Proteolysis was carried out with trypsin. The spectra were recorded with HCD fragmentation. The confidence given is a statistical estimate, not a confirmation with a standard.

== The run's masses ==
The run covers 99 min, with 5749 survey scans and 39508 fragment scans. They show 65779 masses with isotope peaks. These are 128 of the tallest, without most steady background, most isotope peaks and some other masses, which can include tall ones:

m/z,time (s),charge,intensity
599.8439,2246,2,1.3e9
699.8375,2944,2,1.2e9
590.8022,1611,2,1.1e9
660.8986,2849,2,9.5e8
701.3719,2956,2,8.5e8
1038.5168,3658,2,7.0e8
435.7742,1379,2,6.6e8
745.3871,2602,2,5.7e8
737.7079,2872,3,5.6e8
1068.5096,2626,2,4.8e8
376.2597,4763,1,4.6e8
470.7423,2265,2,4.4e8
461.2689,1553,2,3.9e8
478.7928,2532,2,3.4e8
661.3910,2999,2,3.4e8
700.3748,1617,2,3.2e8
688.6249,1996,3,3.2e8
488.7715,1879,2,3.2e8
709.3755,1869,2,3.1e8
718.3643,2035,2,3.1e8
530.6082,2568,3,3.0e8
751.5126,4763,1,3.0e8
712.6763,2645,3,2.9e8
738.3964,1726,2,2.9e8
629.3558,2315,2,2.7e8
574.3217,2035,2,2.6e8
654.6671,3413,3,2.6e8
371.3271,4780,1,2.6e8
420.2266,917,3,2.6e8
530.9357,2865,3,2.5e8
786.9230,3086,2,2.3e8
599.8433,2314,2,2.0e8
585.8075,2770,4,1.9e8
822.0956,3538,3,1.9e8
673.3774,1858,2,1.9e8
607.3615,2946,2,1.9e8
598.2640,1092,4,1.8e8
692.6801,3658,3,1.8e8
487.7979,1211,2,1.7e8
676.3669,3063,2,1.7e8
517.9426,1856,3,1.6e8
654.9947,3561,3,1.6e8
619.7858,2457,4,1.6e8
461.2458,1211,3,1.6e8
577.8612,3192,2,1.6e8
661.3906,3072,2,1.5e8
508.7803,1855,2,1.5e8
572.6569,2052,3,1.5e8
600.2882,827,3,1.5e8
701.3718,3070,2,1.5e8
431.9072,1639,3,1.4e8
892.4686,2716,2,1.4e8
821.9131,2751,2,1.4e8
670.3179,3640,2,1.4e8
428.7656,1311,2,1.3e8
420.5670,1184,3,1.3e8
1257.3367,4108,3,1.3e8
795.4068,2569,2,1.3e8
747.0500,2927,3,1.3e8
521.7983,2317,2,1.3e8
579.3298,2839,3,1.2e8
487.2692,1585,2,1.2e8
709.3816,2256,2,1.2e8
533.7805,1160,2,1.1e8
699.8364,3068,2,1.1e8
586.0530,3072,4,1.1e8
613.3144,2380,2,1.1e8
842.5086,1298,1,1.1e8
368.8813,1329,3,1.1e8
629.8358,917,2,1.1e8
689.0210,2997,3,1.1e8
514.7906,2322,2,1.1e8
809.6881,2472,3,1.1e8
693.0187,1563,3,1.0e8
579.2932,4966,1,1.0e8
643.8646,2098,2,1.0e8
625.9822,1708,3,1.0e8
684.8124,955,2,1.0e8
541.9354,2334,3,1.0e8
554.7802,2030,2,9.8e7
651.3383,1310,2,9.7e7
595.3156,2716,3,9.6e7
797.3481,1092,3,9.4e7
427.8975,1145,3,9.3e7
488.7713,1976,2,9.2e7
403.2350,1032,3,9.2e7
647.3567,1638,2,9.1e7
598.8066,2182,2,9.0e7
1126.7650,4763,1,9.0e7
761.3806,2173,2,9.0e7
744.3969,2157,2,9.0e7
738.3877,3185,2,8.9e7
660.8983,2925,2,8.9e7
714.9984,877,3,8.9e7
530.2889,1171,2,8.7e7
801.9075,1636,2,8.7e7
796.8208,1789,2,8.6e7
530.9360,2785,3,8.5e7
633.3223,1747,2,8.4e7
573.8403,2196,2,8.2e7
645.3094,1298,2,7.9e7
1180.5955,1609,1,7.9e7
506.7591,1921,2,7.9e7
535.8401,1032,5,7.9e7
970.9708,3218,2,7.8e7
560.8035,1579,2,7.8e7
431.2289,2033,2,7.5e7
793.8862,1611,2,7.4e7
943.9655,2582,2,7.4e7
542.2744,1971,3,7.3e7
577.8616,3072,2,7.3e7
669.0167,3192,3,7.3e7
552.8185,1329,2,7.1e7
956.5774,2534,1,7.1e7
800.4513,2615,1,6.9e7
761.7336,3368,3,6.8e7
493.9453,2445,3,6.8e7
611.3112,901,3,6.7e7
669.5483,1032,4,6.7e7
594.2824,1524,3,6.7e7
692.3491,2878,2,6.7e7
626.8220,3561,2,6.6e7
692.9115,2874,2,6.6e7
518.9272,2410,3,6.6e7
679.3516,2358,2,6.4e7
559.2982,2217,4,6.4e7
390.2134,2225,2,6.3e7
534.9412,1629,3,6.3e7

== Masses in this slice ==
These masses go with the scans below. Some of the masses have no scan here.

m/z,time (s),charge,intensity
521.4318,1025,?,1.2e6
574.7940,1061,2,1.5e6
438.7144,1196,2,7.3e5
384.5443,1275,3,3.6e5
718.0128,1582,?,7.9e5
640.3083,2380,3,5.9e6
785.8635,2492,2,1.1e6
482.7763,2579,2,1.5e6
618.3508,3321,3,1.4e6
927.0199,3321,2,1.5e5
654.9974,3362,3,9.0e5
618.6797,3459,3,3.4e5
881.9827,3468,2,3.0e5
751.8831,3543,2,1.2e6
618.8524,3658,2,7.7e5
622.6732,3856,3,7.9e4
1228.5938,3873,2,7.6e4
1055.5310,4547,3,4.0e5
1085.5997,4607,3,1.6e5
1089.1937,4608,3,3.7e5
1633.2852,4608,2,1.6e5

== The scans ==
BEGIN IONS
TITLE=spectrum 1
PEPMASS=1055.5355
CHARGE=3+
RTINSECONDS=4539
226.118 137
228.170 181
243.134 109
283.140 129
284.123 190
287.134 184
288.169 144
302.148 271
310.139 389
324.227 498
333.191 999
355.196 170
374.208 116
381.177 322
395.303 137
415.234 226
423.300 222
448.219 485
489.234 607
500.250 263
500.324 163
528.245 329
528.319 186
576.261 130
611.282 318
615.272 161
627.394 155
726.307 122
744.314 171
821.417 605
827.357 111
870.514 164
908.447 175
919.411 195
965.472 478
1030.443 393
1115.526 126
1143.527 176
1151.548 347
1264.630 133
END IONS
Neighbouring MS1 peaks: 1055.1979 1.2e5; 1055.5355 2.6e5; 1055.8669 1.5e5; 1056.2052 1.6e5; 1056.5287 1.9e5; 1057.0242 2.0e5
Best match: GFPLLVSGVPPDAFSETGQLWGSPLYDWK selected as M+1 90%
Assigned peaks: 284.123 -> int. PDA | 287.134 -> int. TGQ | 302.148 -> b3 | 310.139 -> int. PPD | 324.227 -> int. PLL | 333.191 -> y2 | 355.196 -> int. GSPL | 374.208 -> int. PLY | 381.177 -> int. PPDA | 415.234 -> b4 | 448.219 -> y3 | 489.234 -> int. PLYD | 500.324 -> a5 | 528.245 -> int. PPDAF | 528.319 -> b5 | 611.282 -> y4 | 615.272 -> int. PPDAFS | 627.394 -> b6 | 821.417 -> y6 | 870.514 -> b9 | 908.447 -> y7 | 965.472 -> y8 | 1151.548 -> y9 | 1264.630 -> y10

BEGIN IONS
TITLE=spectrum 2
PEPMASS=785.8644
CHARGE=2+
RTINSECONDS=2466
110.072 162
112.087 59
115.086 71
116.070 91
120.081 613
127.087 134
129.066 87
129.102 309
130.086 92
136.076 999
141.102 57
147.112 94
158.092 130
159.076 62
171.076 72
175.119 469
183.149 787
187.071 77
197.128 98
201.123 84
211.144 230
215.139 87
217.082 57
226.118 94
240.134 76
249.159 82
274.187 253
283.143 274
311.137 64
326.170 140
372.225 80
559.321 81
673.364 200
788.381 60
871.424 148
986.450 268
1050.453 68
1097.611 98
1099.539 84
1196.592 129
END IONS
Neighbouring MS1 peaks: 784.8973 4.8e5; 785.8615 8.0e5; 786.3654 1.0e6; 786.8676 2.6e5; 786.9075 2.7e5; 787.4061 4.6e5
Best match: FYPIDM[+15.9949]DNGVEVR 99%
Assigned peaks: 112.087 -> Imm-R-17 | 120.081 -> Imm-F | 136.076 -> Imm-Y | 158.092 -> y1-17 | 175.119 -> y1 | 183.149 -> int. PI-28 | 211.144 -> int. PI | 274.187 -> y2 | 283.143 -> a2 | 311.137 -> b2 | 326.170 -> int. PID | 559.321 -> y5 | 673.364 -> y6 | 788.381 -> y7 | 871.424 -> y8-64 | 986.450 -> y9-64 | 1050.453 -> y9 | 1099.539 -> y10-64 | 1196.592 -> y11-64

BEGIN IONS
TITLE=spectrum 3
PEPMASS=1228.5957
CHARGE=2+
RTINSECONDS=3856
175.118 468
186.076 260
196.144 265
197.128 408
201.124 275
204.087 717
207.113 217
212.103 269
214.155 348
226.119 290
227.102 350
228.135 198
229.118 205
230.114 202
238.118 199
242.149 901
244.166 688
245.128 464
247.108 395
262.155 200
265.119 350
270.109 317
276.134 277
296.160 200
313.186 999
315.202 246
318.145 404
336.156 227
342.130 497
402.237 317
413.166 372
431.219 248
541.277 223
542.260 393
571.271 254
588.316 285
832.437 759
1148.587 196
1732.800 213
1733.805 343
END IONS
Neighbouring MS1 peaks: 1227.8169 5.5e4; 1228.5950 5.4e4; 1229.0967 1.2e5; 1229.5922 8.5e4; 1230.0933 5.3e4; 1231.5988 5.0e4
Best match: QLAYTFPEDAATSTGAPFWSAPK 90%
Assigned peaks: 212.103 -> int. TGA-18 | 214.155 -> a2 | 226.119 -> int. GAP | 230.114 -> int. TGA | 242.149 -> b2 | 244.166 -> y2 | 296.160 -> b3-17 | 313.186 -> b3 | 315.202 -> y3 | 318.145 -> int. AYT-18 | 336.156 -> int. AYT | 342.130 -> int. PED | 402.237 -> y4 | 413.166 -> int. PEDA | 588.316 -> y5 | 832.437 -> y7 | 1148.587 -> y11 | 1732.800 -> y17 | 1733.805 -> y17 iso1

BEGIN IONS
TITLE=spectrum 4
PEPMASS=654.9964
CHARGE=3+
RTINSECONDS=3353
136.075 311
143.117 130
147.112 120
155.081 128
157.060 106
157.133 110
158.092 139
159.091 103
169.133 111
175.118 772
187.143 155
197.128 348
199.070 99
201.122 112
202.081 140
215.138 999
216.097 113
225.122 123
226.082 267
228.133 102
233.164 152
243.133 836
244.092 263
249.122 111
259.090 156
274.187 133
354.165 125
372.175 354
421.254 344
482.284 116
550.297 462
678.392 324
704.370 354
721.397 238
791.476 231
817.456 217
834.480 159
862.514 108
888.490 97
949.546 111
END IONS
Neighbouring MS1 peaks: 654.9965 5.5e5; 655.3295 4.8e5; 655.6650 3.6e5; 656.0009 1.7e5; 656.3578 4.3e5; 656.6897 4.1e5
Best match: LEERENENSAIKEFVR 90%
Assigned peaks: 158.092 -> y1-17 | 175.118 -> y1 | 202.081 -> int. NS | 215.138 -> a2 | 216.097 -> int. EN-28 | 225.122 -> b2-18 | 226.082 -> int. EN-18 | 243.133 -> b2 | 244.092 -> int. EN | 259.090 -> int. EE | 274.187 -> y2 | 354.165 -> b3-18 | 372.175 -> b3 | 421.254 -> y3 | 550.297 -> y4 | 678.392 -> y5 | 791.476 -> y6 | 862.514 -> y7 | 949.546 -> y8

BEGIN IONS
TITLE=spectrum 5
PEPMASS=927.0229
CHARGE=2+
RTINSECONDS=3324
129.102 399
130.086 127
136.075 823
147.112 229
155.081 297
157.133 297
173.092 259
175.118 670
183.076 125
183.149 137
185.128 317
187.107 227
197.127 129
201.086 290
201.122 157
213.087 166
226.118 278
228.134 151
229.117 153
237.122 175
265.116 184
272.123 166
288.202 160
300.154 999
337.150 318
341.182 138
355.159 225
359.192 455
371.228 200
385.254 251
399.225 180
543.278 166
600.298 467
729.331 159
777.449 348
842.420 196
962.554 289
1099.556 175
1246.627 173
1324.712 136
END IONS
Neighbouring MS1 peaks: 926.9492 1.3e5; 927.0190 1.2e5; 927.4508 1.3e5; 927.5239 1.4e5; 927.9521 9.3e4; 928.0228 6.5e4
Best match: ALDVLNFTPLNNRPIR 90%
Assigned peaks: 157.133 -> a2 | 175.118 -> y1 | 185.128 -> b2 | 288.202 -> y2 | 300.154 -> b3 | 371.228 -> a4 | 385.254 -> y3 | 399.225 -> b4 | 777.449 -> y13^2 | 962.554 -> y8-17 | 1324.712 -> y11-17
Further peaks fit a co-eluting peptide: EAATYAFGSILEGPSPDK (2+, m/z 926.95): 147.112 -> y1 | 201.086 -> b2 | 272.123 -> b3 | 359.192 -> y3 | 543.278 -> y5 | 600.298 -> y6 | 842.420 -> y8 | 1099.556 -> y11 | 1246.627 -> y12

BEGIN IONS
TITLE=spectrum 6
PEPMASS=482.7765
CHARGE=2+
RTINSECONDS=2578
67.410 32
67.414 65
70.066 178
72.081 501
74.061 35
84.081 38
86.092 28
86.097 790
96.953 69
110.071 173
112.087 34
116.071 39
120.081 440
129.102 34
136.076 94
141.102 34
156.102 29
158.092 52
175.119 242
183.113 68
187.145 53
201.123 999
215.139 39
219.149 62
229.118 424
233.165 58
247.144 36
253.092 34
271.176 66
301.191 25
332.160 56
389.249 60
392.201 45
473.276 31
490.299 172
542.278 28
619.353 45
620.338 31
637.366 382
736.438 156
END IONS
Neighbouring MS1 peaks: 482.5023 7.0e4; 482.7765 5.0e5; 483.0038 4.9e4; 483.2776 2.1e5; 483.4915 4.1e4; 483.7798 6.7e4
Best match: DLVFTTIR 99%
Assigned peaks: 72.081 -> Imm-V | 74.061 -> Imm-T | 86.097 -> Imm-L/I | 112.087 -> Imm-R-17 | 120.081 -> Imm-F | 158.092 -> y1-17 | 175.119 -> y1 | 187.145 -> int. TI-28 | 201.123 -> a2 | 215.139 -> int. TI | 219.149 -> int. VF-28 | 229.118 -> b2 | 247.144 -> int. VF | 271.176 -> y2-17 | 389.249 -> y3 | 473.276 -> y4-17 | 490.299 -> y4 | 619.353 -> y5-18 | 620.338 -> y5-17 | 637.366 -> y5 | 736.438 -> y6

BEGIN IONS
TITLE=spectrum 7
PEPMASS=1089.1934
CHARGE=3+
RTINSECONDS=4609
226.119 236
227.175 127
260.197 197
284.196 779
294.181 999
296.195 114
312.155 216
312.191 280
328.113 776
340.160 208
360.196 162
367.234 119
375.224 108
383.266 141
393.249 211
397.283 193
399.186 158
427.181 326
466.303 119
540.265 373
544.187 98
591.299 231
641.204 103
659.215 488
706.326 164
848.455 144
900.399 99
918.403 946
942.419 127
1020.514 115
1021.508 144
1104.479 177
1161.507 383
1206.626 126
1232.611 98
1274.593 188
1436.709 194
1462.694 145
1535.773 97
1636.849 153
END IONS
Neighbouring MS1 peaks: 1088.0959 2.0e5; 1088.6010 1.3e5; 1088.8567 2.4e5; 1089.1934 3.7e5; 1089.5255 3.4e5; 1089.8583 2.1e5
Best match: DPDVLDTWFSSGLFPLTVLGWPDDSEDLK selected as M+1 90%
Assigned peaks: 260.197 -> y2 | 294.181 -> int. PLT-18 | 312.155 -> int. PDV | 312.191 -> int. PLT | 328.113 -> b3 | 375.224 -> y3 | 399.186 -> a4 | 427.181 -> b4 | 540.265 -> b5 | 544.187 -> int. PDDSE | 591.299 -> y5 | 659.215 -> int. PDDSED | 706.326 -> y6 | 900.399 -> y8-18 | 918.403 -> y8 | 942.419 -> b8 | 1104.479 -> y9 | 1161.507 -> y10 | 1274.593 -> y11

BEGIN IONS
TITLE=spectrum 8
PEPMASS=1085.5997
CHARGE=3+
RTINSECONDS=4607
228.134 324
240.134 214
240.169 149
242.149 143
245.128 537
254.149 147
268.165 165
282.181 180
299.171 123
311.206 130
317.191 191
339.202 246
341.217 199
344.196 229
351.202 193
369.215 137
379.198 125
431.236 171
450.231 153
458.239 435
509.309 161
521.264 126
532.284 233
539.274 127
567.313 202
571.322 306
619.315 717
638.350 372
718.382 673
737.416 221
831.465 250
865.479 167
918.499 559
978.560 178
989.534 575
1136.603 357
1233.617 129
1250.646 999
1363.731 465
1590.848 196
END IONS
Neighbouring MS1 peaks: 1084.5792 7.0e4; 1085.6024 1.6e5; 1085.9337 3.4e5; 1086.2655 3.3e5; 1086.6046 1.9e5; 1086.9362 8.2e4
Best match: VEGPIAAVQLLETPFVNLINFASLVSTNAAR 99%
Assigned peaks: 228.134 -> int. VQ | 242.149 -> int. QL | 245.128 -> int. PF | 268.165 -> int. GPI | 282.181 -> int. PIA | 299.171 -> int. AVQ | 317.191 -> y3 | 339.202 -> int. GPIA | 341.217 -> int. VQL | 344.196 -> int. PFV | 431.236 -> y4 | 458.239 -> int. PFVN | 532.284 -> y5 | 567.313 -> b6 | 571.322 -> int. PFVNL | 619.315 -> y6 | 638.350 -> b7 | 718.382 -> y7 | 737.416 -> b8 | 831.465 -> y8 | 865.479 -> b9 | 918.499 -> y9 | 978.560 -> b10 | 989.534 -> y10 | 1136.603 -> y11 | 1233.617 -> y12-17 | 1250.646 -> y12 | 1363.731 -> y13 | 1590.848 -> y15

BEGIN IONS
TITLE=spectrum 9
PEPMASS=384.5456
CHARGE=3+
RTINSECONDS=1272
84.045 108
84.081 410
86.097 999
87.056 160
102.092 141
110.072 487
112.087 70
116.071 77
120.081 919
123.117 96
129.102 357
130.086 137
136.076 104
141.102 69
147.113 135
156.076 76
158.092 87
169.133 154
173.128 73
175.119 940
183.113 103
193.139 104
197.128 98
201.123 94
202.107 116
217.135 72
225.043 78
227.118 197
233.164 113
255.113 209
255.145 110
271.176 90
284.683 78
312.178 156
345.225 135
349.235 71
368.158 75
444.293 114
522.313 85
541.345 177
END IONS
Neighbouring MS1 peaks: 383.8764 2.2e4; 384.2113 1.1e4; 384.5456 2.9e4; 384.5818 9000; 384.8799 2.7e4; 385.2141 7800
Best match: none found

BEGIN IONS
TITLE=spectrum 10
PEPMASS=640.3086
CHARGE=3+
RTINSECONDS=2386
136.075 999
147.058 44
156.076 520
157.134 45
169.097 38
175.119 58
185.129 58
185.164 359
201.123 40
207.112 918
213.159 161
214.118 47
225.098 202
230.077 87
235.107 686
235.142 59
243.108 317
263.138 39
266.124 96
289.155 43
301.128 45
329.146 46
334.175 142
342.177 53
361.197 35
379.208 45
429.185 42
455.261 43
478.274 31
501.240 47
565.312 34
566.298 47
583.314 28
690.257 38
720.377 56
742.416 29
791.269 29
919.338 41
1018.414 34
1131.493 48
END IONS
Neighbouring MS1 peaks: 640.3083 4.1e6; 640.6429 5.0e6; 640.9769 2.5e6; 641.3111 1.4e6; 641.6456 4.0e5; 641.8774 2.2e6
Best match: no confident match

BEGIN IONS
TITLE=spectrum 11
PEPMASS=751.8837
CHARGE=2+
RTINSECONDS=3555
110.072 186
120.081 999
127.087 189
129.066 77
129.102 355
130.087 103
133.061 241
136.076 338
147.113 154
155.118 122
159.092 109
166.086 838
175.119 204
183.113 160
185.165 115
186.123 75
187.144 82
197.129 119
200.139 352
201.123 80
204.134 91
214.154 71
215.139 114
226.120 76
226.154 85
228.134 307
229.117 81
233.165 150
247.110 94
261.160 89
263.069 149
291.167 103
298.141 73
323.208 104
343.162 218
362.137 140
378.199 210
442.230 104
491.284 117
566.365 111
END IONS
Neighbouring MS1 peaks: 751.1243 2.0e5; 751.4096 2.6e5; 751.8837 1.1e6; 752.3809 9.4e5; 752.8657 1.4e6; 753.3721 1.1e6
Best match: VM[+15.9949]DFGSVFLLSSGK 99%
Assigned peaks: 120.081 -> Imm-F | 129.102 -> y1-18 | 130.087 -> y1-17 | 147.113 -> y1 | 183.113 -> b2-64 | 186.123 -> y2-18 | 204.134 -> y2 | 247.110 -> b2 | 291.167 -> y3 | 298.141 -> b3-64 | 362.137 -> b3 | 378.199 -> y4 | 491.284 -> y5

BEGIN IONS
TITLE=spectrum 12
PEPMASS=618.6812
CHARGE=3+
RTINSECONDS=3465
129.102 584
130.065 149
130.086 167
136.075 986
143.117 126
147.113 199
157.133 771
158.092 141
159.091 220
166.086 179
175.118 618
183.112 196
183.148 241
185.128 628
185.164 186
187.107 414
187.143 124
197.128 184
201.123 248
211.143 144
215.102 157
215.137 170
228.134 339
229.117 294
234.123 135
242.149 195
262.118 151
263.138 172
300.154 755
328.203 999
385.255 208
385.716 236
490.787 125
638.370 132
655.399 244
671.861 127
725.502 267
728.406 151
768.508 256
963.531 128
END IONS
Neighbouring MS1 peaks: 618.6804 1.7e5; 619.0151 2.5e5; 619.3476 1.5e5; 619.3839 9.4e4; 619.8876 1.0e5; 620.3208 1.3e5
Relative to scan 5, this peptide measures about 0.99 Da heavier. Recurring here: that scan's b2, b3, y1 and y3.
Best match: ALDVLNFTPLN[+0.9840]NRPIR 99%
Assigned peaks: 157.133 -> a2 | 158.092 -> y1-17 | 175.118 -> y1 | 183.148 -> int. PL-28 | 185.128 -> b2 | 187.107 -> int. DV-28 | 201.123 -> int. LD-28 | 211.143 -> int. PL | 215.102 -> int. DV | 228.134 -> int. LN | 229.117 -> int. LD | 234.123 -> int. NF-28 | 262.118 -> int. NF | 300.154 -> b3 | 328.203 -> y5^2 | 385.255 -> y3 | 385.716 -> y6^2 | 490.787 -> y8^2 | 638.370 -> y5-17 | 655.399 -> y5 | 671.861 -> y11^2 | 728.406 -> y12^2 | 963.531 -> y8-17

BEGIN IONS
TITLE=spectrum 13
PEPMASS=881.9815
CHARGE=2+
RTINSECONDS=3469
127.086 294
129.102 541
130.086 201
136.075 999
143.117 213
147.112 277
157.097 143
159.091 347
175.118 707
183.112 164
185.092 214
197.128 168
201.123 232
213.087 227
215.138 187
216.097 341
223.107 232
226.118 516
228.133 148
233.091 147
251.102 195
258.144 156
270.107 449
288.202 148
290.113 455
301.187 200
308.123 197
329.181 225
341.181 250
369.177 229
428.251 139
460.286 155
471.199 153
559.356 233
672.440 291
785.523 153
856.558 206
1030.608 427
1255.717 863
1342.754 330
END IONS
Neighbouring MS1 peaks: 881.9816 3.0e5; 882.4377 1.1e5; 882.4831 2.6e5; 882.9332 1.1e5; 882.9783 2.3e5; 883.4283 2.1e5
Best match: YSGLTPQC[+57.0215]AIIVATIR 99%
Assigned peaks: 136.075 -> Imm-Y | 175.118 -> y1 | 223.107 -> a2 | 233.091 -> b2-18 | 251.102 -> b2 | 258.144 -> int. SGL | 288.202 -> y2 | 290.113 -> b3-18 | 308.123 -> b3 | 460.286 -> y4 | 559.356 -> y5 | 672.440 -> y6 | 785.523 -> y7 | 856.558 -> y8 | 1342.754 -> y12

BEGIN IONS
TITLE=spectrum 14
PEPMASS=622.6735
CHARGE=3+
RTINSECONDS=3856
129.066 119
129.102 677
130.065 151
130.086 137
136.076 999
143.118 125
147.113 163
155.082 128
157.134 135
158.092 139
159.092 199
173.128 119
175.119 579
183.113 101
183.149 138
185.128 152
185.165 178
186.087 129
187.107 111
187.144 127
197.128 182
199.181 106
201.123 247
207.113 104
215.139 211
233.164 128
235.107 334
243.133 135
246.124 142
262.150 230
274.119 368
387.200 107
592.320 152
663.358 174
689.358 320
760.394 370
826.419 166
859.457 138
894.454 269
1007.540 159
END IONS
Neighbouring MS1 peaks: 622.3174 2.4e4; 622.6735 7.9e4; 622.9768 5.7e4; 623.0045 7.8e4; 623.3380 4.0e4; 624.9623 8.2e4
Best match: KPC[+71.0371]YLFALVAGQLESR 35% / none of these 65%
Assigned peaks: 136.076 -> Imm-Y | 158.092 -> y1-17 | 175.119 -> y1 | 262.150 -> y2 | 689.358 -> y6 | 760.394 -> y7 | 859.457 -> y8 | 894.454 -> b7 | 1007.540 -> b8

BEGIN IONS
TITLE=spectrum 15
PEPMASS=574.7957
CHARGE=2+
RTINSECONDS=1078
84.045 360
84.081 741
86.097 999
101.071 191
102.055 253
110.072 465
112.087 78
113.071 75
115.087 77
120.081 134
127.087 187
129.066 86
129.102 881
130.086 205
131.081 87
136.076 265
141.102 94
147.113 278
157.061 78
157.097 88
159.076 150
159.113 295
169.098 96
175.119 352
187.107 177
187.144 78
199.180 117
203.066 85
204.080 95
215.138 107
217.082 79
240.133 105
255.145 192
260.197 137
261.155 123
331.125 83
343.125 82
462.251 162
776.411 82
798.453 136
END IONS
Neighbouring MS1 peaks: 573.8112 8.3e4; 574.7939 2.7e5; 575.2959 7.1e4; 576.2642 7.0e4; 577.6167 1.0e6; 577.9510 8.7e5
Best match: VSDASVQSDLK 99%
Assigned peaks: 84.045 -> Imm-Q-17 | 84.081 -> Imm-K-17 | 86.097 -> Imm-L/I | 101.071 -> Imm-Q | 129.102 -> y1-18 | 130.086 -> y1-17 | 147.113 -> y1 | 159.113 -> a2 | 169.098 -> b2-18 | 187.107 -> b2 | 260.197 -> y2 | 331.125 -> int. QSD | 462.251 -> y4 | 776.411 -> y7

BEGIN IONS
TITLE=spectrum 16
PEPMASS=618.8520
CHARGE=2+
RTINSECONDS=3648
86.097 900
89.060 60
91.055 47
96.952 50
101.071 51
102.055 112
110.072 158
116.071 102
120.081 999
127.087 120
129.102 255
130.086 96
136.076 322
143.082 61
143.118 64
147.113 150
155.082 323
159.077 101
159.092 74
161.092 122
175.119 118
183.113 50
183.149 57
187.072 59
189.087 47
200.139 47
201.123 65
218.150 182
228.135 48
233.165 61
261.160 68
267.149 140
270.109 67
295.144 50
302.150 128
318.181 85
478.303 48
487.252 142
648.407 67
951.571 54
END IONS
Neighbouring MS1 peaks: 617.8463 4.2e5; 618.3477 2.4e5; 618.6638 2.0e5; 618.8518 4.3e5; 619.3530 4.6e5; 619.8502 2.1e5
Best match: TSPGFVGLFLAK 99%
Assigned peaks: 86.097 -> Imm-L/I | 120.081 -> Imm-F | 127.087 -> int. PG-28 | 129.102 -> y1-18 | 130.086 -> y1-17 | 147.113 -> y1 | 155.082 -> int. PG | 161.092 -> a2 | 189.087 -> b2 | 200.139 -> y2-18 | 201.123 -> y2-17 | 218.150 -> y2 | 233.165 -> int. LF-28 | 261.160 -> int. LF | 302.150 -> int. PGF | 318.181 -> int. GLF | 478.303 -> y4 | 648.407 -> y6 | 951.571 -> y9

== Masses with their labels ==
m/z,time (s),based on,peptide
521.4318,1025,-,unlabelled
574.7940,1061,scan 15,VSDASVQSDLK
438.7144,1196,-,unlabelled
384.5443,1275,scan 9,unlabelled
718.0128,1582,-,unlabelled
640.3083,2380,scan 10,unlabelled
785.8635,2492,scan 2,FYPIDM[+15.9949]DNGVEVR
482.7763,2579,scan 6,DLVFTTIR
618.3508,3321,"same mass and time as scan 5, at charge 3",ALDVLNFTPLNNRPIR
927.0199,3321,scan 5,ALDVLNFTPLNNRPIR
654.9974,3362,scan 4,LEERENENSAIKEFVR
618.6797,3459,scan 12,ALDVLNFTPLN[+0.9840]NRPIR
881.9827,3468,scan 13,YSGLTPQC[+57.0215]AIIVATIR
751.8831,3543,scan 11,VM[+15.9949]DFGSVFLLSSGK
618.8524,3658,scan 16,TSPGFVGLFLAK
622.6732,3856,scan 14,KPC[+71.0371]YLFALVAGQLESR (only a guess)
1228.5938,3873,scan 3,QLAYTFPEDAATSTGAPFWSAPK
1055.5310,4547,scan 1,GFPLLVSGVPPDAFSETGQLWGSPLYDWK selected as M+1
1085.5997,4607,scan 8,VEGPIAAVQLLETPFVNLINFASLVSTNAAR
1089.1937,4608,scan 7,DPDVLDTWFSSGLFPLTVLGWPDDSEDLK selected as M+1
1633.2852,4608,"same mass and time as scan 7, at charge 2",DPDVLDTWFSSGLFPLTVLGWPDDSEDLK selected as M+1